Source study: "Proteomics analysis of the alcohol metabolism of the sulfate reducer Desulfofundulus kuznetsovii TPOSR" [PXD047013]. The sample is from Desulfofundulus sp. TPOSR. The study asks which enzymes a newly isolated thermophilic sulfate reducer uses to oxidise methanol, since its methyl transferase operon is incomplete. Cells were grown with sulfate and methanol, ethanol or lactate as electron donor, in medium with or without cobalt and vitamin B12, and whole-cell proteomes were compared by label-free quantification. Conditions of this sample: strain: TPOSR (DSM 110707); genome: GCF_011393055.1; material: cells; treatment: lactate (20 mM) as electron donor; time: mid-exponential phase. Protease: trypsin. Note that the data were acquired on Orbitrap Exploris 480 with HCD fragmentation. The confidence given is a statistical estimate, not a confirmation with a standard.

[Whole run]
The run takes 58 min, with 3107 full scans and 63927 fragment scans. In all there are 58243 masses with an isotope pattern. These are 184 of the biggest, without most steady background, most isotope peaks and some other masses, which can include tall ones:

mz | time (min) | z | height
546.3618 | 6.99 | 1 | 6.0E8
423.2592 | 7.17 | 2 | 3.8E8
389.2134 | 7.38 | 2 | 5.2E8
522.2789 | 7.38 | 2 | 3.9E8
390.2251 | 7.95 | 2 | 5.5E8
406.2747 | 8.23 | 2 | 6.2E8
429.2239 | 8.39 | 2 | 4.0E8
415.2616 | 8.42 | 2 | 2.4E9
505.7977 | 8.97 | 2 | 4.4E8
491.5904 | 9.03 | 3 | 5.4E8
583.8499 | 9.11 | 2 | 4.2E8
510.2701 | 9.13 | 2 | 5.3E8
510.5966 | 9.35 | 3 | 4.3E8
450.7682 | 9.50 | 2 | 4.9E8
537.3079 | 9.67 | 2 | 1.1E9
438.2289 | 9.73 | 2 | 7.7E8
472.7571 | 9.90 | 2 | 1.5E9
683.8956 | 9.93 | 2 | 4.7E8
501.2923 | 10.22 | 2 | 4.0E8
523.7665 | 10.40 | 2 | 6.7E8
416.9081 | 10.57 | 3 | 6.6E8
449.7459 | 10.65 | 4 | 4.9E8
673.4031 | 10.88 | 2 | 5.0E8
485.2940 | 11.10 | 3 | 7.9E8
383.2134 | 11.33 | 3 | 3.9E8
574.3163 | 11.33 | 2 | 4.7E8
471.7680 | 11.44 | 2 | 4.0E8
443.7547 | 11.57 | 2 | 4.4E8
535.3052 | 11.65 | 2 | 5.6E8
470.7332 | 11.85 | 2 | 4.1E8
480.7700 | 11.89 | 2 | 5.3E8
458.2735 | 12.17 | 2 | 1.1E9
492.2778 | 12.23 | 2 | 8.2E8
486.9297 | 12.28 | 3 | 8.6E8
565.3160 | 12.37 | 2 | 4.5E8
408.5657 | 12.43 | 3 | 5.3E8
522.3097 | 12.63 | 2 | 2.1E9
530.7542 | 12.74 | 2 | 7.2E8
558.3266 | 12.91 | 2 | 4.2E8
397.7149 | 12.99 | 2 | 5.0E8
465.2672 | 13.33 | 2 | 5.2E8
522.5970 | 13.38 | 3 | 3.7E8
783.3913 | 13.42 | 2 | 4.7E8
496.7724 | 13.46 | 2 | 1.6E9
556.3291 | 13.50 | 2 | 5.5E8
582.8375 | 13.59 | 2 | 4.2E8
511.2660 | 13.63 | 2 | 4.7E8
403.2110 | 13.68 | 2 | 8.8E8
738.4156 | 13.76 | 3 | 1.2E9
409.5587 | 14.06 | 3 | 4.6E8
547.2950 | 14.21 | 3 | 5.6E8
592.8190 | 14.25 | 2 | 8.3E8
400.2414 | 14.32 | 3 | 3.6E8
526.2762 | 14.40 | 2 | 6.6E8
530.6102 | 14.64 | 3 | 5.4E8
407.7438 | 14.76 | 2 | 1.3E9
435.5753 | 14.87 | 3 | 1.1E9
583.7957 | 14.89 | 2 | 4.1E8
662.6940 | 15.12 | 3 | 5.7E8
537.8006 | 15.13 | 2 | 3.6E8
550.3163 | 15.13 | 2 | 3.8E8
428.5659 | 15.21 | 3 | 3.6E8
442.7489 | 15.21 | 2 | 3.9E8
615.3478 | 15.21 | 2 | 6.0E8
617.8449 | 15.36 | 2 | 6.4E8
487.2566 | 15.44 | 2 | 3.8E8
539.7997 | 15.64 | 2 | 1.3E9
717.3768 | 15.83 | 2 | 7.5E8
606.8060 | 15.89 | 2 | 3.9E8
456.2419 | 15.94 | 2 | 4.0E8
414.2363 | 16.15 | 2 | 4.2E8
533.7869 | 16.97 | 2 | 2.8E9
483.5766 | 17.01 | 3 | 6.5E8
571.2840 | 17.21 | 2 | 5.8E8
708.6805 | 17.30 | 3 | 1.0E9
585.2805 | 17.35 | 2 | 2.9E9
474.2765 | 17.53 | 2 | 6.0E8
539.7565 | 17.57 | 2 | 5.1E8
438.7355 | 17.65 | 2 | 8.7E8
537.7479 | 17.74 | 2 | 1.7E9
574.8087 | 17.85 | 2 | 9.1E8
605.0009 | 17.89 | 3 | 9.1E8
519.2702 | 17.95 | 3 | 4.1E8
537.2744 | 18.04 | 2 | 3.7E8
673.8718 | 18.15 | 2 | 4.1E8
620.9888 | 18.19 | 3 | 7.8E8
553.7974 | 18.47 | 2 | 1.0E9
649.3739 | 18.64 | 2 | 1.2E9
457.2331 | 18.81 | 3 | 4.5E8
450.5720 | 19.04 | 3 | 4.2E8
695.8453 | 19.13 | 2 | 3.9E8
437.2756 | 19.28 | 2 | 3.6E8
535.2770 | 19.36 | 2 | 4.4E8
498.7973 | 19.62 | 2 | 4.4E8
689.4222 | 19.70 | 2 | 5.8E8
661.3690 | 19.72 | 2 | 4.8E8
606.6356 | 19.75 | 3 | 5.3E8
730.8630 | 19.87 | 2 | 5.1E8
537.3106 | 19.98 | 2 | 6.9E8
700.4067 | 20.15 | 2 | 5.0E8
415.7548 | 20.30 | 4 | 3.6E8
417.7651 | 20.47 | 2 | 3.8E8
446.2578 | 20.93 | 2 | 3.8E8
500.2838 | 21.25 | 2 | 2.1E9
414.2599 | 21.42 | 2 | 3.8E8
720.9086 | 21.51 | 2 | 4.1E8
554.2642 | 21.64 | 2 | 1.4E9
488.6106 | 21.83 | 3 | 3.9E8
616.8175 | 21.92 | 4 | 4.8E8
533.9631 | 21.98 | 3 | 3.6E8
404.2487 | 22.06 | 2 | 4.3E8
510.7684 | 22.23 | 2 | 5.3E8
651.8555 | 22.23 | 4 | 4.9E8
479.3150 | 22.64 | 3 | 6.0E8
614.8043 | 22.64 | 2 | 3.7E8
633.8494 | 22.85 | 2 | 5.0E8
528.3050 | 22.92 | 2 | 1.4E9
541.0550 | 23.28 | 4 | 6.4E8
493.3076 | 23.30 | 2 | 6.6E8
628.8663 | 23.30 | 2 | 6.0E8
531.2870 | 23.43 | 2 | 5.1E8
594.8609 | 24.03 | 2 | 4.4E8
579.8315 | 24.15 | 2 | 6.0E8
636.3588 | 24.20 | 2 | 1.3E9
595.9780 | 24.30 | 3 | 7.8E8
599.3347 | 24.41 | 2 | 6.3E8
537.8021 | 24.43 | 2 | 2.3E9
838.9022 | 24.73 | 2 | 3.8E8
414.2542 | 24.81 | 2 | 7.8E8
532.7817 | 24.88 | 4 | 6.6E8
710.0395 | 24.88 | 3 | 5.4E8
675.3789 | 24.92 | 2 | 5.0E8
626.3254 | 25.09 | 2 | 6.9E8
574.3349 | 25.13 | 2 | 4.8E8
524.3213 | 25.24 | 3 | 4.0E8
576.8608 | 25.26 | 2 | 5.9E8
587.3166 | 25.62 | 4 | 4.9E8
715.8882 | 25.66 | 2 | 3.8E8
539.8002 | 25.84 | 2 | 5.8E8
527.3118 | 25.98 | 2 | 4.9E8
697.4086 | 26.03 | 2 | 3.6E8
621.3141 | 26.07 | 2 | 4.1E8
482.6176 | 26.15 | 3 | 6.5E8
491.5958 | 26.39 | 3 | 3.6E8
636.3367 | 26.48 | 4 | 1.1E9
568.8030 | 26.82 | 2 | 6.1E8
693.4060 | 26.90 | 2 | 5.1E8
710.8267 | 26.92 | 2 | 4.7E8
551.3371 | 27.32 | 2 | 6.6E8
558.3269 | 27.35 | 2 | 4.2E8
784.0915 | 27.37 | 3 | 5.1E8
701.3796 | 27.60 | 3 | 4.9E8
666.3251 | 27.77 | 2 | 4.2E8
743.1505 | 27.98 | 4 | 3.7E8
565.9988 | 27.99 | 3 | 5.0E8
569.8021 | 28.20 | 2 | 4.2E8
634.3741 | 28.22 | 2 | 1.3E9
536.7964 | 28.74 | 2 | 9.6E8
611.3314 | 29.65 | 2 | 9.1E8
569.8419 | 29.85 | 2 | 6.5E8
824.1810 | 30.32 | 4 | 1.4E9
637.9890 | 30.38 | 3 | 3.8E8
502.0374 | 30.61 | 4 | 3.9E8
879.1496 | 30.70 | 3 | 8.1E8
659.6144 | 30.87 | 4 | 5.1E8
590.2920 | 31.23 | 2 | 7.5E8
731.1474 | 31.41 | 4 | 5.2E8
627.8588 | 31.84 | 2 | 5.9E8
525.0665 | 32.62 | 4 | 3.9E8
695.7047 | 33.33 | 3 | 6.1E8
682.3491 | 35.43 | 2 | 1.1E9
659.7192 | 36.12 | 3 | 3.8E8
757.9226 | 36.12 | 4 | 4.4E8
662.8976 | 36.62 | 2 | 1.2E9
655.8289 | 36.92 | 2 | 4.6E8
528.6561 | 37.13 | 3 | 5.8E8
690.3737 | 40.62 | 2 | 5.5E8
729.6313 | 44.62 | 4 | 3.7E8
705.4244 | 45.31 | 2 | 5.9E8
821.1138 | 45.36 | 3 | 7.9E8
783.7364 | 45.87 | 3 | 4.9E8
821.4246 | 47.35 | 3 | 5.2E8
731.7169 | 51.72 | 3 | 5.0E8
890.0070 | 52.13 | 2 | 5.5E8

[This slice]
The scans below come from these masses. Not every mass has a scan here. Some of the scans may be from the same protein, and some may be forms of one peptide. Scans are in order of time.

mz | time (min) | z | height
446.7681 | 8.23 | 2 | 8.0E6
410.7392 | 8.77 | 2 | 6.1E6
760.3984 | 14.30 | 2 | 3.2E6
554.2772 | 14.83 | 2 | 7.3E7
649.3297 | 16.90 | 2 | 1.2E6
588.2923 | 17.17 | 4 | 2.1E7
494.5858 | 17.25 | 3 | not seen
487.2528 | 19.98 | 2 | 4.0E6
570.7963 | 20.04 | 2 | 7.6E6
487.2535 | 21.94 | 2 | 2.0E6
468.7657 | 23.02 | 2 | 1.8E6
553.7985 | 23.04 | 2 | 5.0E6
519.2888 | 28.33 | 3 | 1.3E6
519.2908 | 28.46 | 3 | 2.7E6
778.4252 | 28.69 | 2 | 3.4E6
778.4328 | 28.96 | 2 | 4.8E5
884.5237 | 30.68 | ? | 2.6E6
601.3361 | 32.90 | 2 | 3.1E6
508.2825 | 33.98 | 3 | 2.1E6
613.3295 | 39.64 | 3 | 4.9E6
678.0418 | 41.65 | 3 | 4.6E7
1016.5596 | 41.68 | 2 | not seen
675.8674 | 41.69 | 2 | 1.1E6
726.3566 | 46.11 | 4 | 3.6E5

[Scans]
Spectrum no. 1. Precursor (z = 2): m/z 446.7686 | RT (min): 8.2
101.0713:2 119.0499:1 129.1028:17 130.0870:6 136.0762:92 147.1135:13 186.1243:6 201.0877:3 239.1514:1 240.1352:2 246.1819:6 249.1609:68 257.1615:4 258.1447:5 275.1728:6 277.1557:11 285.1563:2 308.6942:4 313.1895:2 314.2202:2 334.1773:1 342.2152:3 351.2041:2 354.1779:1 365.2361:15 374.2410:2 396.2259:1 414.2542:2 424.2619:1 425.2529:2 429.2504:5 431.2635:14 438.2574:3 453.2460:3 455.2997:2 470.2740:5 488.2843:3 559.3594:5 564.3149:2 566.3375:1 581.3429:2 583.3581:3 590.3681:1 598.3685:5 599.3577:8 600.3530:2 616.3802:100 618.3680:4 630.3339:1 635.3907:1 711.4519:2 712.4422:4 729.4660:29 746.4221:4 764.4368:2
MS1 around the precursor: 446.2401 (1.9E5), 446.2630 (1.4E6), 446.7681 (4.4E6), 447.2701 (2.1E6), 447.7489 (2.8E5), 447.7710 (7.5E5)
Explained peaks: 616.3802 is y_6+; 136.0762 is immonium Y; 249.1609 is a_2+; 729.4660 is y_7+; 129.1028 is y_1-H2O+; 365.2361 is y_7++; 431.2635 is y_4+; 147.1135 is y_1+; 277.1557 is b_2+; 599.3577 is y_6-NH3+; 130.0870 is y_1-NH3+; 275.1728 is y_2+; 186.1243 is int(GK); 258.1447 is y_2-NH3+; 559.3594 is y_5+; 618.3680 is b_6+; 308.6942 is y_6++; 712.4422 is y_7-NH3+; 257.1615 is y_2-H2O+; 746.4221 is b_7+; 438.2574 is precursor-NH3++; 342.2152 is int(GKGV); 600.3530 is b_6-H2O+; 285.1563 is int(GVQ); 374.2410 is y_3+; 101.0713 is immonium Q; 334.1773 is b_3+; 590.3681 is a_6+
Best hit: YLGKGVQK
Posterior probability: 99%
From: Enolase (eno, A0A1M6C4K1, Desulfofundulus thermosubterraneus)

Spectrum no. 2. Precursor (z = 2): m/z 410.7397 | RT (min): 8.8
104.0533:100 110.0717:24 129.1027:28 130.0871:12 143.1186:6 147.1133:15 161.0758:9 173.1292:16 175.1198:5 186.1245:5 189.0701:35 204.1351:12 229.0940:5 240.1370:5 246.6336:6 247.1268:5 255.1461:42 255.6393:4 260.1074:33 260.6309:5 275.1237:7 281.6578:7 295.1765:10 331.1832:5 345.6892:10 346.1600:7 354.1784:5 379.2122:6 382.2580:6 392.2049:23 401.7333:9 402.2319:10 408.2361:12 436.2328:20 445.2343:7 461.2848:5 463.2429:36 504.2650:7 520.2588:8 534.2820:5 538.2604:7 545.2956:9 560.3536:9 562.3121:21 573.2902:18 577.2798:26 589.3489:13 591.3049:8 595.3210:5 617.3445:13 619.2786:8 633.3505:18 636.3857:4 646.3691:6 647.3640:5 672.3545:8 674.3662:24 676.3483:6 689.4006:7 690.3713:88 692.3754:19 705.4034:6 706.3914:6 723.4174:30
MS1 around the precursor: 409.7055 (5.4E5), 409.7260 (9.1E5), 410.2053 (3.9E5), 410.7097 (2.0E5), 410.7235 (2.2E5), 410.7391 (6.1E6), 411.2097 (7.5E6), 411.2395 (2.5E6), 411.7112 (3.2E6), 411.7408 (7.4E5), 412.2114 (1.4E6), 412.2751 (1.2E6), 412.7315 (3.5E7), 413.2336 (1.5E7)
Explained peaks: 723.4174 is y_6+; 129.1027 is y_1-H2O+; 674.3662 is b_6+; 147.1133 is y_1+; 617.3445 is b_5+; 589.3489 is a_5+; 130.0871 is y_1-NH3+; 204.1351 is y_2+; 401.7333 is precursor-H2O++; 646.3691 is a_6+; 705.4034 is y_6-H2O+; 706.3914 is y_6-NH3+; 186.1245 is y_2-H2O+; 636.3857 is y_5+
Best hit: PSRYLGK
Posterior probability: 98%
From: Enolase (eno, A0A1M6C4K1, Desulfofundulus thermosubterraneus)

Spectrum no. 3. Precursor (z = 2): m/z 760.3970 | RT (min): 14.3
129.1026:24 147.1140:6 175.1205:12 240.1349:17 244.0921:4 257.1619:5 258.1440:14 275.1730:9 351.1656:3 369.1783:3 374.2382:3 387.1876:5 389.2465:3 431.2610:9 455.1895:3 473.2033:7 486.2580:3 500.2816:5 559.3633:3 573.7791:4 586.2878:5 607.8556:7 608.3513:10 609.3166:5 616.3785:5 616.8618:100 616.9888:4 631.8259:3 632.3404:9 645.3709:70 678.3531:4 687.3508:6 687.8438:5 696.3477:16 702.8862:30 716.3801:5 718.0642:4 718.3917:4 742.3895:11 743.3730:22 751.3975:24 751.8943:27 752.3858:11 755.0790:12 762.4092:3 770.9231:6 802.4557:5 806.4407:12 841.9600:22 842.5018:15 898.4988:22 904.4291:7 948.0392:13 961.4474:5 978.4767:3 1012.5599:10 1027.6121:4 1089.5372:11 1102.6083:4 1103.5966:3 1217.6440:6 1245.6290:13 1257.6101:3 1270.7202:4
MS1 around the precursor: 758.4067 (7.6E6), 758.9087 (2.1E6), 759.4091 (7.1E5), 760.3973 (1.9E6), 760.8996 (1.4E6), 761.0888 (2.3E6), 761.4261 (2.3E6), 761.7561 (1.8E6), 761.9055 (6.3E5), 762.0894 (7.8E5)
Compared with scan 1, the neutral mass is about 627.26 Da heavier. The peaks in common include scan 1's y_1+, y_2+, y_3+, y_4+, y_5+ and y_6+. Moved by the same mass: scan 1's b_2+ to 904.4291 (b_8+ here), b_3+ to 961.4474 (b_9+ here), b_6+ to 1245.6290 (b_12+ here).
Explained peaks: 616.8618 is y_11++; 702.8862 is y_13++; 751.8943 is precursor-NH3++; 751.3975 is precursor-H2O++; 129.1026 is y_1-H2O+; 258.1440 is y_2-NH3+; 1245.6290 is b_12+; 1089.5372 is b_10+; 608.3513 is y_11-NH3++; 275.1730 is y_2+; 431.2610 is y_4+; 607.8556 is y_11-H2O++; 904.4291 is b_8+; 687.3508 is b_13++; 147.1140 is y_1+; 616.3785 is y_6+; 257.1619 is y_2-H2O+; 961.4474 is b_9+; 573.7791 is b_11++; 559.3633 is y_5+; 374.2382 is y_3+
Best hit: DGDPSRYLGKGVQK
Posterior probability: 95%
From: Enolase (eno, A0A1M6C4K1, Desulfofundulus thermosubterraneus)

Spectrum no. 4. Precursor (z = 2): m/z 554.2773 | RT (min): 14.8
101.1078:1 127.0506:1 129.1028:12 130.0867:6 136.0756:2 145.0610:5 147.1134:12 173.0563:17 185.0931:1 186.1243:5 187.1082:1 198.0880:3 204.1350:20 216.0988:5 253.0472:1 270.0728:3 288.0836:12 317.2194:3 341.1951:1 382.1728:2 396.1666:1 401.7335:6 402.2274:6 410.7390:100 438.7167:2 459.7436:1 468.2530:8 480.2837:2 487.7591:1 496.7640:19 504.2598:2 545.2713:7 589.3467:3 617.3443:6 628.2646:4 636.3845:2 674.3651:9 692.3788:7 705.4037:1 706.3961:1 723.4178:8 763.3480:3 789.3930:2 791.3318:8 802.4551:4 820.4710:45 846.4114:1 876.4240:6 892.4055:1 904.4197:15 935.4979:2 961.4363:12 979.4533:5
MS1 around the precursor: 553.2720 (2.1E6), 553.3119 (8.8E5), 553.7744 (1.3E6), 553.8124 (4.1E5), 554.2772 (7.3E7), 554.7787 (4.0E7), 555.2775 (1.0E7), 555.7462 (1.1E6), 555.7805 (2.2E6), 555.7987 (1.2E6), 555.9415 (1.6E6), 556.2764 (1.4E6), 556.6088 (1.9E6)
Compared with scan 2, this peptide measures about 287.08 Da heavier. The peaks in common include that scan's y_1+, y_2+, y_5+ and y_6+. Moved by the same mass: scan 2's b_5+ to 904.4197 (b_8+ here), b_6+ to 961.4363 (b_9+ here).
Explained peaks: 410.7390 is y_7++; 820.4710 is y_7+; 204.1350 is y_2+; 496.7640 is y_9++; 173.0563 is b_2+; 904.4197 is b_8+; 288.0836 is b_3+; 961.4363 is b_9+; 129.1028 is y_1-H2O+; 147.1134 is y_1+; 674.3651 is int(PSRYLG); 723.4178 is y_6+; 791.3318 is b_7+; 468.2530 is y_8++; 545.2713 is precursor-H2O++; 130.0867 is y_1-NH3+; 617.3443 is int(PSRYL); 402.2274 is y_7-NH3++; 876.4240 is a_8+; 401.7335 is y_7-H2O++; 186.1243 is y_2-H2O+; 145.0610 is a_2+; 802.4551 is y_7-H2O+; 628.2646 is b_6+; 270.0728 is b_3-H2O+; 317.2194 is y_3+; 935.4979 is y_8+; 636.3845 is y_5+; 504.2598 is int(PSRY); 480.2837 is y_4+; 136.0756 is immonium Y; 341.1951 is int(PSR); 706.3961 is y_6-NH3+; 705.4037 is y_6-H2O+; 187.1082 is y_2-NH3+; 459.7436 is y_8-NH3++; 101.1078 is immonium K; 185.0931 is int(PS); 396.1666 is b_7++; 487.7591 is y_9-H2O++
Best hit: DGDPSRYLGK
Posterior probability: 99%
From: Enolase (eno, A0A1M6C4K1, Desulfofundulus thermosubterraneus)

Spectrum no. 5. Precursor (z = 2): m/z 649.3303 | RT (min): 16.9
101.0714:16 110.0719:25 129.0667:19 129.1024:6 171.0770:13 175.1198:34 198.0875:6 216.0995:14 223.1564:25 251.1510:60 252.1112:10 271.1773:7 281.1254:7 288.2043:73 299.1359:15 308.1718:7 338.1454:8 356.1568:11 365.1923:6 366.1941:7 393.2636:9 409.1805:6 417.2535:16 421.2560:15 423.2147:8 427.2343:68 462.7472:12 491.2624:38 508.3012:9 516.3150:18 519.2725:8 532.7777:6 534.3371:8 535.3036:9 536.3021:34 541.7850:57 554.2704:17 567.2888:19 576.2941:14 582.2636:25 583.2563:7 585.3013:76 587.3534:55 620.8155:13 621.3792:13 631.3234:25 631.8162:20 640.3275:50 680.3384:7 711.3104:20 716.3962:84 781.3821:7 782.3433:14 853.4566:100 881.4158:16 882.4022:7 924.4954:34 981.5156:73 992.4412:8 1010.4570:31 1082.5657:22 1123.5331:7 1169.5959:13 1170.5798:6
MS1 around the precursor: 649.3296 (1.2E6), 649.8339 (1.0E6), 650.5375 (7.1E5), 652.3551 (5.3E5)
Explained peaks: 853.4566 is y_7+; 716.3962 is y_6+; 585.3013 is y_11++; 288.2043 is y_2+; 981.5156 is y_9+; 427.2343 is y_7++; 541.7850 is y_10++; 587.3534 is y_5+; 640.3275 is precursor-H2O++; 491.2624 is y_9++; 175.1198 is y_1+; 924.4954 is y_8+; 1010.4570 is b_11+; 110.0719 is immonium H; 582.2636 is b_7+; 1082.5657 is y_10+; 711.3104 is b_8+; 129.0667 is b_2+; 516.3150 is y_4+; 554.2704 is a_7+; 881.4158 is b_10+; 417.2535 is y_3+; 101.0714 is a_2+; 299.1359 is b_4-H2O+; 216.0995 is b_3+; 576.2941 is y_11-H2O++; 782.3433 is b_9+; 1169.5959 is y_11+; 620.8155 is y_12++; 462.7472 is y_8++; 356.1568 is b_8++; 338.1454 is int(AHE); 992.4412 is b_11-H2O+; 1123.5331 is b_12+; 271.1773 is y_2-NH3+; 532.7777 is y_10-H2O++; 198.0875 is b_3-H2O+
Best hit: GASTGAHEAVELR
Posterior probability: 99%
From: Enolase (eno, A0A1M6C4K1, Desulfofundulus thermosubterraneus)

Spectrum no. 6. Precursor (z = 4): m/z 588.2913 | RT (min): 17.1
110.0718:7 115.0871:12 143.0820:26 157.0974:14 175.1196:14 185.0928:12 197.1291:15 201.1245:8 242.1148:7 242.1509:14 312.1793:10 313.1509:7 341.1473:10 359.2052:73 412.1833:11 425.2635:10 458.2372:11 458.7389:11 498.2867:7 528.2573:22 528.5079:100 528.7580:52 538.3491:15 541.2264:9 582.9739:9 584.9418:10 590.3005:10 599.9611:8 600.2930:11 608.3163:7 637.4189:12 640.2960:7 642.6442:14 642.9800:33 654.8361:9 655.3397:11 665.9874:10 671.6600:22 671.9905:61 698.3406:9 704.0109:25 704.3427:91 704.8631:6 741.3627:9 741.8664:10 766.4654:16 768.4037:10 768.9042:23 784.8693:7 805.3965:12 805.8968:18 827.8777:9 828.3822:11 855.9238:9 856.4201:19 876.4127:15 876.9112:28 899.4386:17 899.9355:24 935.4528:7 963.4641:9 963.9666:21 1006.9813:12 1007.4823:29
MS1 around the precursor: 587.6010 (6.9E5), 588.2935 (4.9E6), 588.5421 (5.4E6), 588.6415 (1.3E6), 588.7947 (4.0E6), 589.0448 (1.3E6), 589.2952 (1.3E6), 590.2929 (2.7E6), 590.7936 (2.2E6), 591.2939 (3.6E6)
Explained peaks: 359.2052 is y_3+; 143.0820 is b_2+; 175.1196 is y_1+; 242.1509 is b_3+; 115.0871 is a_2+; 458.7389 is y_8++ M+1; 458.2372 is y_8++; 110.0718 is immonium H
Best hit: AAVPSGASTGAHEAVELRDGDPSR
Posterior probability: 90%
From: Enolase (eno, A0A1M6C4K1, Desulfofundulus thermosubterraneus)

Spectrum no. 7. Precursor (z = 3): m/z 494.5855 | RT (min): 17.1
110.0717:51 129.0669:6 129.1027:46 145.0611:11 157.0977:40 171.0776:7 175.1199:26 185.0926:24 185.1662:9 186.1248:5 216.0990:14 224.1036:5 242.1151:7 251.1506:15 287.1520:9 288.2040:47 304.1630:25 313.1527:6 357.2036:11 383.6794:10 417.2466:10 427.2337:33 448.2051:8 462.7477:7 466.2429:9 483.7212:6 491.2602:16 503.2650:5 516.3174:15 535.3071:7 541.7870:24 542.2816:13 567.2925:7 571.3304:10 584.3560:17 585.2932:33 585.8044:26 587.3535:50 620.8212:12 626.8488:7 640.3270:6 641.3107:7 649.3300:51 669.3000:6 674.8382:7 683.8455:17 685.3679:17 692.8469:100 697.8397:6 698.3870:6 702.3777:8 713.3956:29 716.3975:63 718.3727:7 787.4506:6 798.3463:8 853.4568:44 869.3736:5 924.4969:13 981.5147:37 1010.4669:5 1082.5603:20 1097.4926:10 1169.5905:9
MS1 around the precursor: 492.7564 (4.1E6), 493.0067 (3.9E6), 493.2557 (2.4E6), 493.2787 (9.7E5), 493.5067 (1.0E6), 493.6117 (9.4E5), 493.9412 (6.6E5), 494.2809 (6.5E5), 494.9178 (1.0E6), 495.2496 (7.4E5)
Against scan 5, this peptide measures about 184.09 Da heavier. The peaks in common include that scan's y_8+, y_8++, y_9+, y_9++, y_10+, y_10++, y_11+ and y_12++. Moved by the same mass, divided by the ion's charge: scan 5's b_2+ to 313.1527 (b_4+ here), b_8++ to 448.2051 (b_10++ here).
Explained peaks: 692.8469 is y_14++; 716.3975 is y_6+; 649.3300 is y_13++; 110.0717 is immonium H; 587.3535 is y_5+; 288.2040 is y_2+; 853.4568 is y_7+; 157.0977 is a_2+; 981.5147 is y_9+; 427.2337 is y_7++; 175.1199 is y_1+; 541.7870 is y_10++; 185.0926 is b_2+; 1082.5603 is y_10+; 683.8455 is y_14-H2O++; 491.2602 is y_9++; 516.3174 is y_4+; 216.0990 is int(SGA); 924.4969 is y_8+; 620.8212 is y_12++; 145.0611 is int(SG); 383.6794 is b_9++; 417.2466 is y_3+; 1169.5905 is y_11+; 448.2051 is b_10++; 242.1151 is b_3+; 462.7477 is y_8++; 640.3270 is y_13-H2O++; 313.1527 is b_4+; 129.0669 is int(GA); 698.3870 is y_6-H2O+; 483.7212 is b_11++; 224.1036 is b_3-H2O+
Best hit: PSGASTGAHEAVELR
Posterior probability: 99%
From: Enolase (eno, A0A1M6C4K1, Desulfofundulus thermosubterraneus)

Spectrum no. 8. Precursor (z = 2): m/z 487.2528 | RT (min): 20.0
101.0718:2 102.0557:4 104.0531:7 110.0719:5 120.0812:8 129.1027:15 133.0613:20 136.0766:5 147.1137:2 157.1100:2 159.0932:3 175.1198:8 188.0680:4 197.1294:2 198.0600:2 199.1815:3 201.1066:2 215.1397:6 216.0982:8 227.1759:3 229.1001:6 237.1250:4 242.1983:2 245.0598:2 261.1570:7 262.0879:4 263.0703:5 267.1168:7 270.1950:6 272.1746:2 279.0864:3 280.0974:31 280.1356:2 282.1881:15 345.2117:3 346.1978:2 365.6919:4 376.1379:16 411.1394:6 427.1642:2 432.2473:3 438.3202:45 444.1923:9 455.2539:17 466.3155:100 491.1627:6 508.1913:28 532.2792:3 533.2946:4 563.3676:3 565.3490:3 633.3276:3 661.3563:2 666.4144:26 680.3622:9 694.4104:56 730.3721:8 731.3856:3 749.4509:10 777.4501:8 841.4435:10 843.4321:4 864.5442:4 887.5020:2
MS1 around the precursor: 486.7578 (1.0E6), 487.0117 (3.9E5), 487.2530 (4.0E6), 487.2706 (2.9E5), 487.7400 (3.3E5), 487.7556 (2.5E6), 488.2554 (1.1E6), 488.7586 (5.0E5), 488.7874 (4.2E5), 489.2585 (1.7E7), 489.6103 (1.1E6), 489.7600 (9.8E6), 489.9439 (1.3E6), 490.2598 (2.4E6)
Explained peaks: 466.3155 is b_4+; 694.4104 is b_6+; 438.3202 is a_4+; 280.0974 is y_2+; 508.1913 is y_4+; 666.4144 is a_6+; 133.0613 is y_1+; 455.2539 is precursor-CH4SO++; 376.1379 is int(PMM(+15.99)); 282.1881 is b_5++; 841.4435 is b_7+; 444.1923 is y_4-CH4SO+; 216.0982 is y_2-CH4SO+; 777.4501 is b_7-CH4SO+; 104.0531 is immonium M; 411.1394 is y_3+; 229.1001 is int(PM); 270.1950 is b_2+; 491.1627 is y_4-NH3+; 263.0703 is y_2-NH3+; 262.0879 is y_2-H2O+; 563.3676 is b_5+; 279.0864 is int(MM(+15.99)); 201.1066 is int(PM-CO); 242.1983 is a_2+; 197.1294 is int(PV)
Best hit: RLPVPMM(+15.99)N
Posterior probability: 99%
From: Enolase (eno, A0A1M6C4K1, Desulfofundulus thermosubterraneus)

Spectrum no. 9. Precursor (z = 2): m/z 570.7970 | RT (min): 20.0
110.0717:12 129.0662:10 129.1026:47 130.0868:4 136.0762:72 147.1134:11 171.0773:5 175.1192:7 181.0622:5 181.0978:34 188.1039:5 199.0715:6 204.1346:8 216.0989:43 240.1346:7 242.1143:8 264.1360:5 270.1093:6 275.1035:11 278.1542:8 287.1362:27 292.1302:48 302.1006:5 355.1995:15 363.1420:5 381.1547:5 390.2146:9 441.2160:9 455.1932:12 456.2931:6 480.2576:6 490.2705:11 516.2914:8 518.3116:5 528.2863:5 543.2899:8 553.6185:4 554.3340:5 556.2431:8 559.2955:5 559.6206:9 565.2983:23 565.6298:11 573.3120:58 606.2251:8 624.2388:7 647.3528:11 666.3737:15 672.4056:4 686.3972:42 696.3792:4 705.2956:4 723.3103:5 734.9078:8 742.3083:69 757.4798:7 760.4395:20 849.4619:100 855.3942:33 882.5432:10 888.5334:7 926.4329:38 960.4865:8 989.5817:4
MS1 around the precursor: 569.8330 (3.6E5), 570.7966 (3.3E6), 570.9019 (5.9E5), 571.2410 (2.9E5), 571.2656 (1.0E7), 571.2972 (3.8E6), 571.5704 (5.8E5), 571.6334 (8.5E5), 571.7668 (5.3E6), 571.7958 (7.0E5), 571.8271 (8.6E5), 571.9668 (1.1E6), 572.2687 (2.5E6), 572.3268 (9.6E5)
Explained peaks: 849.4619 is y_8+; 136.0762 is immonium Y; 573.3120 is y_6+; 292.1302 is b_2+; 686.3972 is y_7+; 455.1932 is b_3+; 275.1035 is b_2-NH3+; 960.4865 is y_9-NH3+; 516.2914 is y_5+; 175.1192 is y_1+; 264.1360 is a_2+
Best hit: YQYLGGVNAR
Posterior probability: 99%
From: Enolase (eno, A0A1M6C4K1, Desulfofundulus thermosubterraneus)

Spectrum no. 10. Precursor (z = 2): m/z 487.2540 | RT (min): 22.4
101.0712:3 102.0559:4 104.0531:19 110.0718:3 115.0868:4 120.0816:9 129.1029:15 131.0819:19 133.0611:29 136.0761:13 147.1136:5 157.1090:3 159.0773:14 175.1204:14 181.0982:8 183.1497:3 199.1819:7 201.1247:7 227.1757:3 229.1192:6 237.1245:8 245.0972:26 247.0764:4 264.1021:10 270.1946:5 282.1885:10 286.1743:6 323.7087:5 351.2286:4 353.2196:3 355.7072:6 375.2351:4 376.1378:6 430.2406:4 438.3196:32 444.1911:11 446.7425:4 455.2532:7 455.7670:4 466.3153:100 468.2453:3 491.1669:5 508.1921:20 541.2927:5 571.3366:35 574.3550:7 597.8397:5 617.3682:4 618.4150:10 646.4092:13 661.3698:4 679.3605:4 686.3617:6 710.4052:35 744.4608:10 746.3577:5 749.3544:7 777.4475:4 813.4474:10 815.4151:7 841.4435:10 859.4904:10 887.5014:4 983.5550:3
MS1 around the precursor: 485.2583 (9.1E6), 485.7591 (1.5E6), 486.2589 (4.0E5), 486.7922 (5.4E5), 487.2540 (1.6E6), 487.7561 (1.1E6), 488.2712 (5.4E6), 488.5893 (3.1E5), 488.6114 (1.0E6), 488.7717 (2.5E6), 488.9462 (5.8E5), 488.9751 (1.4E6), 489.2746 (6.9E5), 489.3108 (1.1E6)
The same precursor as scan 8, but 2 min later. A modification may sit on another residue here, which would move the fragments between the two sites. Recurring here: that scan's b_2+, b_4+, b_5++, b_7+, y_1+ and y_4+.
Explained peaks: 466.3153 is b_4+; 710.4052 is b_6+; 438.3196 is a_4+; 133.0611 is y_1+; 508.1921 is y_4+; 104.0531 is immonium M; 646.4092 is b_6-CH4SO+; 444.1911 is y_4-CH4SO+; 813.4474 is a_7+; 264.1021 is y_2+; 282.1885 is b_5++; 841.4435 is b_7+; 455.2532 is precursor-CH4SO++; 376.1378 is int(PM(+15.99)M); 355.7072 is b_6++; 270.1946 is b_2+; 491.1669 is y_4-NH3+; 777.4475 is b_7-CH4SO+; 247.0764 is y_2-NH3+
Best hit: RLPVPM(+15.99)MN
Posterior probability: 95%
From: Enolase (eno, A0A1M6C4K1, Desulfofundulus thermosubterraneus)

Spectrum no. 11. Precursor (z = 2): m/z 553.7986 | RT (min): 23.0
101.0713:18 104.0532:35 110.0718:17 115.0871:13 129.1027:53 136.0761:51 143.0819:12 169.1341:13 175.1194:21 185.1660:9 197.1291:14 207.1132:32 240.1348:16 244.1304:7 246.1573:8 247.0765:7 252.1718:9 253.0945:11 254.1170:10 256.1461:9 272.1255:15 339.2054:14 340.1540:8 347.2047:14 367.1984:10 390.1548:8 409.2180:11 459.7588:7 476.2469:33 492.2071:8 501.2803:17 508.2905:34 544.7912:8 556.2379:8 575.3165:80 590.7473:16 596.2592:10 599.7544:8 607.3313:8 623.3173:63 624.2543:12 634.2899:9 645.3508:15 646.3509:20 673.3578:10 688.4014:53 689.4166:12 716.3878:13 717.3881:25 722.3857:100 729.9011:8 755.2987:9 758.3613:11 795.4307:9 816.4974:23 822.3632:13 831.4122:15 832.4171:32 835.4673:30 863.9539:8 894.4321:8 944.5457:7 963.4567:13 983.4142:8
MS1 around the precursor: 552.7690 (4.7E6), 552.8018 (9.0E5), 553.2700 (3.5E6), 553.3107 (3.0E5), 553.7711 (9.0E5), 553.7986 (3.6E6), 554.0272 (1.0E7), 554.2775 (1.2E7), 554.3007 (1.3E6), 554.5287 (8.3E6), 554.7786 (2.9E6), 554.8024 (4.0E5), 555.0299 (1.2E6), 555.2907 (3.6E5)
Explained peaks: 722.3857 is y_6+; 623.3173 is y_5+; 136.0761 is immonium Y; 508.2905 is y_4+; 835.4673 is y_7+; 175.1194 is y_1+; 501.2803 is y_9-H2O++; 272.1255 is b_3+; 409.2180 is y_3+; 254.1170 is b_3-H2O+; 367.1984 is b_4-H2O+; 246.1573 is y_2+; 544.7912 is precursor-H2O++; 244.1304 is a_3+; 459.7588 is y_8++
Best hit: STT(-18.01)IVDVYAR
Posterior probability: 55%
Alternatives: ST(-18.01)TIVDVYAR (prob. 20%); S(-18.01)TTIVDVYAR (prob. 15%)
From: Enolase (eno, A0A1M6C4K1, Desulfofundulus thermosubterraneus)

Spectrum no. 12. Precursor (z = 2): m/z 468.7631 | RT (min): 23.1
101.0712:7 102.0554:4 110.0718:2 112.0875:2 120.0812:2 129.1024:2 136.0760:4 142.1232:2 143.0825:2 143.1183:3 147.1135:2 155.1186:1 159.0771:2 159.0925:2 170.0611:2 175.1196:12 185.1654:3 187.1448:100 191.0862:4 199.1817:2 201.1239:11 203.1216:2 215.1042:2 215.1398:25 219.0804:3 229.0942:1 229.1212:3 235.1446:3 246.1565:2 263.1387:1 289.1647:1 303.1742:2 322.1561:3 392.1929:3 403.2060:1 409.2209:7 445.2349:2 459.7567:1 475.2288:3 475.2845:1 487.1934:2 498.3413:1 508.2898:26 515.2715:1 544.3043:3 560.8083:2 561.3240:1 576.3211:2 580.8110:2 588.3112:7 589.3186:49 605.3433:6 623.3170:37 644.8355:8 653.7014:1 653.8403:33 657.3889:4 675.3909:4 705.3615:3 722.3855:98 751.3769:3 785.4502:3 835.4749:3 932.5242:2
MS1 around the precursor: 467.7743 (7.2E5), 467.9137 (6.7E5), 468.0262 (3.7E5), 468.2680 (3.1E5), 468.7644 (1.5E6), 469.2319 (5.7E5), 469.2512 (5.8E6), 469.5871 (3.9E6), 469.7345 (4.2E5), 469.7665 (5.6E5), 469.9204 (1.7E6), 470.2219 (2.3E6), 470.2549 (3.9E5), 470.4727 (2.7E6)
Explained peaks: 187.1448 is a_2+; 722.3855 is y_6+; 623.3170 is y_5+; 508.2898 is y_4+; 215.1398 is b_2+; 175.1196 is y_1+; 409.2209 is y_3+; 136.0760 is immonium Y; 705.3615 is y_6-NH3+; 835.4749 is y_7+; 392.1929 is y_3-NH3+; 235.1446 is int(VY-CO); 215.1042 is int(VD); 246.1565 is y_2+; 112.0875 is immonium R-NH3; 459.7567 is precursor-H2O++; 263.1387 is int(VY)
Best hit: TIVDVYAR
Posterior probability: 99%
From: Enolase (eno, A0A1M6C4K1, Desulfofundulus thermosubterraneus)

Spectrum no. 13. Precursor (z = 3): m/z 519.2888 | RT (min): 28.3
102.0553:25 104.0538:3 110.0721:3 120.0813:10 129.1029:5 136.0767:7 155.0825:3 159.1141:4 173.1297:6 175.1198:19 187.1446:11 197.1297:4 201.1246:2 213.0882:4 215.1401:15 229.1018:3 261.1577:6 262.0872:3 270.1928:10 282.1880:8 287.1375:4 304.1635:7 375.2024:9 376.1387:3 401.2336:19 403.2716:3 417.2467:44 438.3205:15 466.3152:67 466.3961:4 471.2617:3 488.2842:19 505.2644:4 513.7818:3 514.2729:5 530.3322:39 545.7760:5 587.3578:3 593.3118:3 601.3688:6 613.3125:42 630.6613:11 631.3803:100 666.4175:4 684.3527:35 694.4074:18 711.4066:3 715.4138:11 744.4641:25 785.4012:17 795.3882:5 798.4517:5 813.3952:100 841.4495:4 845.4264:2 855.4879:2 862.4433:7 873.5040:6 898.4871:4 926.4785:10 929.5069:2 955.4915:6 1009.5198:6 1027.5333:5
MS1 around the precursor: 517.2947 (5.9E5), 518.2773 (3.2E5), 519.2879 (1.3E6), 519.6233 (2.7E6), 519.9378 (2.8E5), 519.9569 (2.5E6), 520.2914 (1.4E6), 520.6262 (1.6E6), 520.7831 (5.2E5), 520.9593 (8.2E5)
Compared with scan 10, this peptide measures about 582.35 Da heavier. Shared peaks include that scan's b_2+, b_4+, b_5++ and b_7+. Moved by the same mass: scan 10's y_1+ to 715.4138 (y_7+ here).
Explained peaks: 466.3152 is b_4+; 488.2842 is y_5+; 175.1198 is b_3-H2O++; 694.4074 is b_6+; 438.3205 is a_4+; 715.4138 is y_7+; 270.1928 is b_2+; 375.2024 is y_4+; 282.1880 is b_5++; 862.4433 is y_8+; 601.3688 is y_6+; 261.1577 is y_3+; 955.4915 is b_8+; 798.4517 is y_8-CH4SO+; 545.7760 is y_10++; 129.1029 is y_1-H2O+; 666.4175 is a_6+; 841.4495 is b_7+; 471.2617 is y_5-NH3+; 104.0538 is immonium M; 376.1387 is int(PMM(+15.99)); 845.4264 is y_8-NH3+
Best hit: RLPVPMM(+15.99)NILNGGK
Posterior probability: 99%
From: Enolase (eno, A0A1M6C4K1, Desulfofundulus thermosubterraneus)

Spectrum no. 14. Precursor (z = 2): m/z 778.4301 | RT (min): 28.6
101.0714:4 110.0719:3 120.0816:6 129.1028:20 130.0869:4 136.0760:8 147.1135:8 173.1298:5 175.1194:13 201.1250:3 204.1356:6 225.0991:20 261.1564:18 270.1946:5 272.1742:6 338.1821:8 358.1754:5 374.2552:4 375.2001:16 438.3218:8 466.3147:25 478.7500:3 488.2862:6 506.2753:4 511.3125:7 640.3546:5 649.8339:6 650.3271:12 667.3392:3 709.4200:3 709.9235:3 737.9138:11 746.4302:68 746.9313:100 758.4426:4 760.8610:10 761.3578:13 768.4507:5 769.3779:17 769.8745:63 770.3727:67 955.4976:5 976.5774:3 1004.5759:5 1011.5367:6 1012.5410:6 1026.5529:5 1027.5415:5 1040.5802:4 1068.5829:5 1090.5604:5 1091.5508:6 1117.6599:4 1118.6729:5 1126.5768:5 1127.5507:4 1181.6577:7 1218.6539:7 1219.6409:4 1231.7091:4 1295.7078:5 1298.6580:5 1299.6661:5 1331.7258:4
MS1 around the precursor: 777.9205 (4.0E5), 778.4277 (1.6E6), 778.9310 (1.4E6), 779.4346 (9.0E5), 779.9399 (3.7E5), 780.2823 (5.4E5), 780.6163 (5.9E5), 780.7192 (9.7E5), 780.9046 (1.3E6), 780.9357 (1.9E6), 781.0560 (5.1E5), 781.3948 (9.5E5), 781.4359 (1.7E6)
The same neutral mass as scan 13, in a different charge state and at about the same time. A modification may sit on another residue here, which would move the fragments between the two sites. The peaks in common include scan 13's b_2+, b_4+, b_8+, y_3+, y_4+ and y_5+.
Explained peaks: 746.9313 is precursor-CH4SO++ M+1; 746.4302 is precursor-CH4SO++; 466.3147 is b_4+; 129.1028 is y_1-H2O+; 261.1564 is y_3+; 375.2001 is y_4+; 147.1135 is y_1+; 438.3218 is a_4+; 1181.6577 is b_10+; 204.1356 is y_2+; 488.2862 is y_5+; 1090.5604 is y_10+; 1118.6729 is b_10-CH4SO+ M+1; 270.1946 is b_2+; 1068.5829 is b_9+; 358.1754 is y_4-NH3+; 1295.7078 is b_11+; 1026.5529 is y_10-CH4SO+; 1004.5759 is b_9-CH4SO+; 955.4976 is b_8+; 1117.6599 is b_10-CH4SO+; 1040.5802 is a_9+; 1231.7091 is b_11-CH4SO+; 130.0869 is y_1-NH3+
Best hit: RLPVPM(+15.99)MNILNGGK
Posterior probability: 50%
Alternatives: RLPVPMM(+15.99)NILNGGK (prob. 45%)
From: Enolase (eno, A0A1M6C4K1, Desulfofundulus thermosubterraneus)

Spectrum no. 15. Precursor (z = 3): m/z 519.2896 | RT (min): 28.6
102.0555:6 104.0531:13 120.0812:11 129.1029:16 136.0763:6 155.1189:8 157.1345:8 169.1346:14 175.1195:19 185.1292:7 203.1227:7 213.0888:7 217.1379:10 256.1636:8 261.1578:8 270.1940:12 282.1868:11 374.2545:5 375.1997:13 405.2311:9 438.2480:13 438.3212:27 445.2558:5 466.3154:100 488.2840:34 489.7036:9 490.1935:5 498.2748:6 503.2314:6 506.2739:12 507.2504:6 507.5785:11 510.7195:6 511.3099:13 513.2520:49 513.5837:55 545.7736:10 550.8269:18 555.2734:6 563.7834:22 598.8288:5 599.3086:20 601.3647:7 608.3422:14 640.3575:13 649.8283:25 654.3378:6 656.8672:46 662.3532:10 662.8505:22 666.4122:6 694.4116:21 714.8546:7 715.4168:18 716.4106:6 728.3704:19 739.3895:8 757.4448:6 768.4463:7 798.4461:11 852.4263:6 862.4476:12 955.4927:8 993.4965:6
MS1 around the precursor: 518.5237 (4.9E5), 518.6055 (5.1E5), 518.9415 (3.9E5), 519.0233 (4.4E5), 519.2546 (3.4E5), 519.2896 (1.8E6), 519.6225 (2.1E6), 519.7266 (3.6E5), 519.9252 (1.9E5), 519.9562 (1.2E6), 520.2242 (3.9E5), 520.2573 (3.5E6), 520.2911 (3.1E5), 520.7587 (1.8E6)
Same precursor as scan 13 and at about the same time. Shared peaks include scan 13's b_8+, y_3+, y_4+, y_5+, y_6+, y_7+, y_8+ and y_10++.
Explained peaks: 466.3154 is b_4+; 488.2840 is y_5+; 438.3212 is a_4+; 694.4116 is b_6+; 175.1195 is b_3-H2O++; 715.4168 is y_7+; 129.1029 is y_1-H2O+; 104.0531 is immonium M; 375.1997 is y_4+; 270.1940 is b_2+; 862.4476 is y_8+; 282.1868 is b_5++; 798.4461 is y_8-CH4SO+; 545.7736 is y_10++; 261.1578 is y_3+; 955.4927 is b_8+; 601.3647 is y_6+; 666.4122 is a_6+; 993.4965 is y_9+
Best hit: RLPVPMM(+15.99)NILNGGK
Posterior probability: 99%
From: Enolase (eno, A0A1M6C4K1, Desulfofundulus thermosubterraneus)

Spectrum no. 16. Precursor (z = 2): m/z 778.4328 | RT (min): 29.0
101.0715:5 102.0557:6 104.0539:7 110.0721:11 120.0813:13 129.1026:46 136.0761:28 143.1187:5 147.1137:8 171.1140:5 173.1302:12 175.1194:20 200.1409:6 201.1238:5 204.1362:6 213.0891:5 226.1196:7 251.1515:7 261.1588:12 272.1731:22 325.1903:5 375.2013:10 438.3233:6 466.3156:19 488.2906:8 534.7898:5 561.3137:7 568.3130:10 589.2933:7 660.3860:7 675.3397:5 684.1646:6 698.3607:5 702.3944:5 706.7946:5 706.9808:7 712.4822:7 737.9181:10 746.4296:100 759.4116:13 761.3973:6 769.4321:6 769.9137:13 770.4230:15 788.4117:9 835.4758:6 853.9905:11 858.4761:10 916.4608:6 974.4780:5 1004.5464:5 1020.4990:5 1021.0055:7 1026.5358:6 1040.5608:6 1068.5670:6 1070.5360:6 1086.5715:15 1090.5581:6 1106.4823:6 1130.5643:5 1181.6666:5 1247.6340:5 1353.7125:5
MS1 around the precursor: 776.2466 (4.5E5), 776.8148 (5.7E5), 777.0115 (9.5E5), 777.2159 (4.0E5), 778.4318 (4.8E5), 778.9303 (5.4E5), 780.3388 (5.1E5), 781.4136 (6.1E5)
Explained peaks: 746.4296 is precursor-CH4SO++; 129.1026 is y_1-H2O+; 466.3156 is b_4+; 769.9137 is precursor-NH3++; 261.1588 is y_3+; 375.2013 is y_4+; 147.1137 is y_1+; 488.2906 is y_5+; 104.0539 is immonium M; 438.3233 is a_4+; 769.4321 is precursor-H2O++; 1090.5581 is y_10+; 204.1362 is y_2+; 1068.5670 is b_9+; 1181.6666 is b_10+; 534.7898 is b_9++
Best hit: RLPVPMM(+15.99)NILNGGK
Posterior probability: 50%
Alternatives: RLPVPM(+15.99)MNILNGGK (prob. 40%)
From: Enolase (eno, A0A1M6C4K1, Desulfofundulus thermosubterraneus)

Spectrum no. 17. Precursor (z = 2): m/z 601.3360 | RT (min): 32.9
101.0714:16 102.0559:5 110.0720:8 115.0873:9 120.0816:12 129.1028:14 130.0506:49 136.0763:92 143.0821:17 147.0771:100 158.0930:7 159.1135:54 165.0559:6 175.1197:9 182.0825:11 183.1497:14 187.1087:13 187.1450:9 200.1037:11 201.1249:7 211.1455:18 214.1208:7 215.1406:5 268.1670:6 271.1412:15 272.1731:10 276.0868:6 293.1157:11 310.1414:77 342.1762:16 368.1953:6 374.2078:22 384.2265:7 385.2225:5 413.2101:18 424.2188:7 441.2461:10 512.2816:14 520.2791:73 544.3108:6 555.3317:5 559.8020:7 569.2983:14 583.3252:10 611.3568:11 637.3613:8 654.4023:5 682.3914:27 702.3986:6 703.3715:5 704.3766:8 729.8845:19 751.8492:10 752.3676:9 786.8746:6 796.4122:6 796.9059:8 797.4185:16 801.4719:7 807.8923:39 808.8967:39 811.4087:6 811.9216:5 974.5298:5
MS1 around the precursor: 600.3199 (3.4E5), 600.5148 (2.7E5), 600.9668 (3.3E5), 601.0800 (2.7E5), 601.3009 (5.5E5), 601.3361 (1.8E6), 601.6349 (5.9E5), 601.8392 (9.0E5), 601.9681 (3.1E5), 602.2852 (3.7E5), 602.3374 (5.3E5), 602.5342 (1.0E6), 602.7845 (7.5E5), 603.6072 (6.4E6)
Explained peaks: 147.0771 is y_1+; 136.0763 is immonium Y; 310.1414 is y_2+; 520.2791 is y_4+; 130.0506 is y_1-NH3+; 682.3914 is b_8+; 374.2078 is int(PLY); 211.1455 is int(LP); 413.2101 is b_5+; 143.0821 is b_2+; 101.0714 is immonium Q; 342.1762 is b_4+; 271.1412 is int(AAQ); 183.1497 is int(LP-CO); 512.2816 is b_6+; 569.2983 is b_7+; 293.1157 is y_2-NH3+; 200.1037 is int(AQ); 115.0873 is a_2+; 214.1208 is b_3+; 268.1670 is int(GLP); 385.2225 is a_5+
Best hit: AAAQAVGLPLYQ
Posterior probability: 99%
From: Enolase (eno, A0A1M6C4K1, Desulfofundulus thermosubterraneus)

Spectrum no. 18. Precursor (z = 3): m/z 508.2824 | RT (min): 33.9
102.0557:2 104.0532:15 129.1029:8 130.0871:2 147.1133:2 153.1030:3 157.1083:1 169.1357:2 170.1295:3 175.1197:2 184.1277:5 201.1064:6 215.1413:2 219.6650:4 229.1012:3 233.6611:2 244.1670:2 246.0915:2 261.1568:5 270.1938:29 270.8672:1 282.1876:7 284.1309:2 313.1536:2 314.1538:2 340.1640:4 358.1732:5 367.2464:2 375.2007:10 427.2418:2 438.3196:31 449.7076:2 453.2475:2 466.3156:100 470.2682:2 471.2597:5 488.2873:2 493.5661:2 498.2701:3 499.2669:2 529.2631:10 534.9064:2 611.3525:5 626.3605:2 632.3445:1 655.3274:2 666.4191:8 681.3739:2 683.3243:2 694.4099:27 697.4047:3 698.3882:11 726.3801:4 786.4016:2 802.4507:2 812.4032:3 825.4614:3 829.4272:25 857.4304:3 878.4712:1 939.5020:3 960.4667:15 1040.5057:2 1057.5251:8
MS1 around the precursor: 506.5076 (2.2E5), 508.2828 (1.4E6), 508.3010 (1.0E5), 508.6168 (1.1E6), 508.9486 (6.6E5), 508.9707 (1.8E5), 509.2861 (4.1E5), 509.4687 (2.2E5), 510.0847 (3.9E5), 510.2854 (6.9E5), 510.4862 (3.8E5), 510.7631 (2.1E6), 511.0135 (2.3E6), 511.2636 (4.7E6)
Explained peaks: -
Best hit: unassigned

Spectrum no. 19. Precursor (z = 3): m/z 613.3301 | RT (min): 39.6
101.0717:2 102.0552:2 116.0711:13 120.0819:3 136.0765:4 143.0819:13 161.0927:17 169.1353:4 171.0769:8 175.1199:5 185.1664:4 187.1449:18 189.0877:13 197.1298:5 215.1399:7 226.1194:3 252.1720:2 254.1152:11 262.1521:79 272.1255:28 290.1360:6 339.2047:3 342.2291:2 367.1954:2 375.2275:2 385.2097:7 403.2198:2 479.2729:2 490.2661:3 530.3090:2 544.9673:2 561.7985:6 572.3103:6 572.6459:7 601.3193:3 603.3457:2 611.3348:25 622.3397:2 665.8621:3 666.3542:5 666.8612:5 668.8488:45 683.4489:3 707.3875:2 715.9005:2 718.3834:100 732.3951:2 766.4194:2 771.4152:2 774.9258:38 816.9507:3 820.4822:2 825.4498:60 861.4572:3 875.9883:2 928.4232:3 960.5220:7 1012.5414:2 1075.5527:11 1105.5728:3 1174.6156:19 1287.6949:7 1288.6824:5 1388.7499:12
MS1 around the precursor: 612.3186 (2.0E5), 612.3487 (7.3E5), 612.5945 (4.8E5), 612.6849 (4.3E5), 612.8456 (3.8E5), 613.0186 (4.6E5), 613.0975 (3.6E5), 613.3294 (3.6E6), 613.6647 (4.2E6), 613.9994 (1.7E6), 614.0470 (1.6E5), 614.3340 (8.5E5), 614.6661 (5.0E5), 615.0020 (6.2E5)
Explained peaks: 718.3834 is y_12++; 262.1521 is y_2+; 825.4498 is y_14++; 668.8488 is y_11++; 774.9258 is y_13++; 272.1255 is b_3-H2O+; 611.3348 is y_10++; 187.1449 is int(TI-CO); 161.0927 is a_2+; 189.0877 is b_2+; 171.0769 is b_2-H2O+; 385.2097 is b_4-H2O+; 215.1399 is int(TI); 561.7985 is y_9++; 290.1360 is b_3+; 197.1298 is int(TI-H2O); 666.8612 is b_12-NH3++ M+1; 666.3542 is b_12-NH3++; 175.1199 is y_1+; 136.0765 is immonium Y; 1105.5728 is y_9-NH3+; 665.8621 is b_12-H2O++; 490.2661 is y_4+; 766.4194 is y_13-NH3++; 375.2275 is a_4+; 732.3951 is y_6+; 403.2198 is b_4+; 603.3457 is y_5+; 102.0552 is immonium E
Best hit: STTIVDVYAREILDSR
Posterior probability: 99%
From: Enolase (eno, A0A1M6C4K1, Desulfofundulus thermosubterraneus)

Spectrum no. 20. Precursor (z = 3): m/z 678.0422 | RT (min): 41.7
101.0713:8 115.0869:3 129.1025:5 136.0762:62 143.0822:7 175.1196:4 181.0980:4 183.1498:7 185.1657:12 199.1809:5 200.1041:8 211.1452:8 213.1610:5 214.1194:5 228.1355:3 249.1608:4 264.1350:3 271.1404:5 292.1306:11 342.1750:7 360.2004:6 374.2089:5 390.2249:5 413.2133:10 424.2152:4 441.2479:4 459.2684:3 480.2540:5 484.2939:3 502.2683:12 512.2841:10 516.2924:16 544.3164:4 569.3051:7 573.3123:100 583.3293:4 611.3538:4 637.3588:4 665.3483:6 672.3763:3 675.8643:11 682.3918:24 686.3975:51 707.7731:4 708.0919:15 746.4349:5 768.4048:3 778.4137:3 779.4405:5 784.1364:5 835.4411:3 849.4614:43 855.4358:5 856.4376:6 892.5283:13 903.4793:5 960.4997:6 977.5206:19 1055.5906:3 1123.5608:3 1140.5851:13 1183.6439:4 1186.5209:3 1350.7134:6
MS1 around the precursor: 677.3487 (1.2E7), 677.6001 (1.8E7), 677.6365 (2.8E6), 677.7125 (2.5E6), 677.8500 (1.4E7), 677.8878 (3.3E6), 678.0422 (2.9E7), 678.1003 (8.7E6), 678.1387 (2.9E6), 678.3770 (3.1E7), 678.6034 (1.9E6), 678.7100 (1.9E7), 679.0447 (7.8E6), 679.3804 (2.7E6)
Relative to scan 17, this peptide measures about 830.45 Da heavier. Shared peaks include scan 17's b_2+, b_3+, b_4+, b_5+, b_6+, b_7+ and b_8+. Moved by the same mass: that scan's y_1+ to 977.5206 (y_9+ here), y_2+ to 1140.5851 (y_10+ here), y_4+ to 1350.7134 (y_12+ here).
Explained peaks: 573.3123 is y_6+; 136.0762 is immonium Y; 686.3975 is y_7+; 849.4614 is y_8+; 682.3918 is b_8+; 977.5206 is y_9+; 516.2924 is y_5+; 1140.5851 is y_10+; 892.5283 is b_10+; 502.2683 is int(PLYQ); 292.1306 is int(YQ); 675.8643 is y_12++; 512.2841 is b_6+; 413.2133 is b_5+; 211.1452 is int(LP); 101.0713 is immonium Q; 200.1041 is int(AQ); 342.1750 is b_4+; 183.1498 is int(LP-CO); 143.0822 is b_2+; 569.3051 is b_7+; 360.2004 is y_3+; 960.4997 is y_9-NH3+; 1350.7134 is y_12+; 214.1194 is b_3+; 779.4405 is b_9+; 271.1404 is int(AAQ); 374.2089 is int(PLY); 1183.6439 is b_12+; 175.1196 is y_1+; 459.2684 is y_4+; 778.4137 is int(PLYQYL); 115.0869 is a_2+; 1123.5608 is y_10-NH3+; 264.1350 is int(YQ-CO); 1055.5906 is b_11+; 228.1355 is int(AVG)
Best hit: AAAQAVGLPLYQYLGGVNAR
Posterior probability: 99%
From: Enolase (eno, A0A1M6C4K1, Desulfofundulus thermosubterraneus)

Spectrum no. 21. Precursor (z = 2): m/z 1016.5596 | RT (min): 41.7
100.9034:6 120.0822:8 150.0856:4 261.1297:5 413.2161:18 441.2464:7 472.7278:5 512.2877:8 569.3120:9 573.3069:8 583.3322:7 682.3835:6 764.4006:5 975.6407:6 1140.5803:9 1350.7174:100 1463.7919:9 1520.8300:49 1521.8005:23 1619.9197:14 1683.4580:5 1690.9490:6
Same neutral mass as scan 20, in a different charge state and at about the same time. The peaks in common include scan 20's b_5+, b_6+, b_7+, b_8+, y_6+, y_10+ and y_12+.
Explained peaks: 1350.7174 is y_12+; 1520.8300 is y_14+; 413.2161 is b_5+; 1619.9197 is y_15+; 1463.7919 is y_13+; 1140.5803 is y_10+; 569.3120 is b_7+; 512.2877 is b_6+; 573.3069 is y_6+; 682.3835 is b_8+; 1690.9490 is y_16+
Best hit: AAAQAVGLPLYQYLGGVNAR
Posterior probability: 90%
From: Enolase (eno, A0A1M6C4K1, Desulfofundulus thermosubterraneus)

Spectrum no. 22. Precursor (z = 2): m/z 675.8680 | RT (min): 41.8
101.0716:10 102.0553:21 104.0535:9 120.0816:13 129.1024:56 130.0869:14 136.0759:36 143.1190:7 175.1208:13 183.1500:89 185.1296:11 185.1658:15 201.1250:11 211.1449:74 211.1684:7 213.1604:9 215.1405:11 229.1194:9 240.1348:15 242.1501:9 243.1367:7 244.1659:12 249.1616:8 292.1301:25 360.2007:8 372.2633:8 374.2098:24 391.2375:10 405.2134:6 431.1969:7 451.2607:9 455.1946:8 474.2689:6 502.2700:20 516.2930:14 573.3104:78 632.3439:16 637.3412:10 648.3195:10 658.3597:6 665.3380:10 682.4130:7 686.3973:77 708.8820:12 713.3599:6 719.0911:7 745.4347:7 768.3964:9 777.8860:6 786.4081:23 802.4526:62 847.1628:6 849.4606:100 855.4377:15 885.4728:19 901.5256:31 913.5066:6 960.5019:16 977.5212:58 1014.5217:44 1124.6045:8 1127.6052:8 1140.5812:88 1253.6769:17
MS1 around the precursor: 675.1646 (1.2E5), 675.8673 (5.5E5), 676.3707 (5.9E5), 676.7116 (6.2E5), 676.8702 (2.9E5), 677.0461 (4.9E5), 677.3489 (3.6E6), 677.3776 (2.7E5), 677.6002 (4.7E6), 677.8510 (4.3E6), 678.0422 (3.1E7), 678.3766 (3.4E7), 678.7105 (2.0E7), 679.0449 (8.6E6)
Compared with scan 9, the neutral mass is about 210.14 Da heavier. Shared peaks include scan 9's y_1+, y_5+, y_6+, y_7+ and y_8+. Shifted by that mass: that scan's b_2+ to 502.2700 (b_4+ here), b_3+ to 665.3380 (b_5+ here).
Explained peaks: 849.4606 is y_8+; 183.1500 is a_2+; 1140.5812 is y_10+; 573.3104 is y_6+; 686.3973 is y_7+; 211.1449 is b_2+; 977.5212 is y_9+; 136.0759 is immonium Y; 292.1301 is int(YQ); 374.2098 is b_3+; 502.2700 is b_4+; 1253.6769 is y_11+; 960.5019 is y_9-NH3+; 516.2930 is y_5+; 175.1208 is y_1+; 665.3380 is b_5+; 637.3412 is a_5+; 101.0716 is immonium Q; 455.1946 is int(YQY); 360.2007 is y_3+; 405.2134 is int(LYQ)
Best hit: PLYQYLGGVNAR
Posterior probability: 99%
From: Enolase (eno, A0A1M6C4K1, Desulfofundulus thermosubterraneus)

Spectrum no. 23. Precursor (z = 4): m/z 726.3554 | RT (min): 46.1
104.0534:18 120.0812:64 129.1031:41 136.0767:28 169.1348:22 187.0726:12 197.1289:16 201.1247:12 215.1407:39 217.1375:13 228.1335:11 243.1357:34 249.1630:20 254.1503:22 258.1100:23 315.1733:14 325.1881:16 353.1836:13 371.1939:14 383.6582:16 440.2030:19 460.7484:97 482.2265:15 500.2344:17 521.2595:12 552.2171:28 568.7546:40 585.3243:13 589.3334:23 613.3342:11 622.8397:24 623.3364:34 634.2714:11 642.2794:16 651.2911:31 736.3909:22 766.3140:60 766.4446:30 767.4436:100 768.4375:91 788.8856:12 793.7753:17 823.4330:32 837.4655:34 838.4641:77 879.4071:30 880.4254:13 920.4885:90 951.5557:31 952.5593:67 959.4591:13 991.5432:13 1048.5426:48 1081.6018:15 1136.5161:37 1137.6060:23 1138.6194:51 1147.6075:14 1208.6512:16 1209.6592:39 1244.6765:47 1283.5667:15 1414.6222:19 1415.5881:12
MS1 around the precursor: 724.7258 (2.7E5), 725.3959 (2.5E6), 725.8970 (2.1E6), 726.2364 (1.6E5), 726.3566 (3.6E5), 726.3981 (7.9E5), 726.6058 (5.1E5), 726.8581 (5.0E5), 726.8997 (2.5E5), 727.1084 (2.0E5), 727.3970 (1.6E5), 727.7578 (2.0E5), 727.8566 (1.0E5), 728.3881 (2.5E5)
Explained peaks: 120.0812 is immonium F; 766.3140 is b_7+; 568.7546 is b_10++; 1136.5161 is b_10+; 651.2911 is b_6+; 879.4071 is b_8+; 552.2171 is b_5+; 254.1503 is int(PVG); 440.2030 is b_8++; 1414.6222 is b_12+; 104.0534 is immonium M; 642.2794 is b_11++; 325.1881 is int(PVGA); 383.6582 is b_7++; 1283.5667 is b_11+; 371.1939 is int(IQE); 353.1836 is int(IQE-H2O); 228.1335 is int(VGA)
Best hit: HADNNVDIQEFMIMPVGAPNFAEALR with an M+3 precursor
Posterior probability: 45%
Alternatives: HADNNVDIQEFMIMPVGAPN(+0.98)FAEALR with an M+2 precursor (prob. 20%)
From: a variant or close relative of Enolase (eno, A0A1M6C4K1, Desulfofundulus thermosubterraneus), if the peptide is right

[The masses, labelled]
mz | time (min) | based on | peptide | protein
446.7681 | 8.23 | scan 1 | YLGKGVQK | eno
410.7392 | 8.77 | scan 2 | PSRYLGK | eno
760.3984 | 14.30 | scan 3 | DGDPSRYLGKGVQK | eno
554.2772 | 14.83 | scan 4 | DGDPSRYLGK | eno
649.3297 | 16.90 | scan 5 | GASTGAHEAVELR | eno
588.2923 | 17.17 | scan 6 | AAVPSGASTGAHEAVELRDGDPSR | eno
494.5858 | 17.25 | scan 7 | PSGASTGAHEAVELR | eno
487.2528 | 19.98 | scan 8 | RLPVPMM(+15.99)N | eno
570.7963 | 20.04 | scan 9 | YQYLGGVNAR | eno
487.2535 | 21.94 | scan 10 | RLPVPM(+15.99)MN | eno
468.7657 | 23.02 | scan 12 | TIVDVYAR | eno
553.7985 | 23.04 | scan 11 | STT(-18.01)IVDVYAR (site uncertain) | eno
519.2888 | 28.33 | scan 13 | RLPVPMM(+15.99)NILNGGK | eno
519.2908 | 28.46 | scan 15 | RLPVPMM(+15.99)NILNGGK | eno
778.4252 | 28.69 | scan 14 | RLPVPM(+15.99)MNILNGGK (site uncertain) | eno
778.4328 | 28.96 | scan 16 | RLPVPMM(+15.99)NILNGGK (site uncertain) | eno
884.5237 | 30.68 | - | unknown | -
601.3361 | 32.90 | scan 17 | AAAQAVGLPLYQ | eno
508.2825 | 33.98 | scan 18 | unknown | -
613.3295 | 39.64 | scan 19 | STTIVDVYAREILDSR | eno
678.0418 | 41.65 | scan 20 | AAAQAVGLPLYQYLGGVNAR | eno
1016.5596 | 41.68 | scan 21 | AAAQAVGLPLYQYLGGVNAR | eno
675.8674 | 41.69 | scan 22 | PLYQYLGGVNAR | eno
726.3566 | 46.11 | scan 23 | HADNNVDIQEFMIMPVGAPNFAEALR with an M+3 precursor (only a guess) | a variant or close relative of eno, if the peptide is right

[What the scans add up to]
- Scans 1, 2, 3, 4, 5, 6, 7, 8, 9, 10, 11, 12, 13, 14, 15, 16, 17, 19, 20, 21 and 22: 16 peptides of Enolase (eno, A0A1M6C4K1, Desulfofundulus thermosubterraneus). These scans cover residues 2-17, 36-67 and 122-155 of its 433 residues. Scan 23 may belong here too.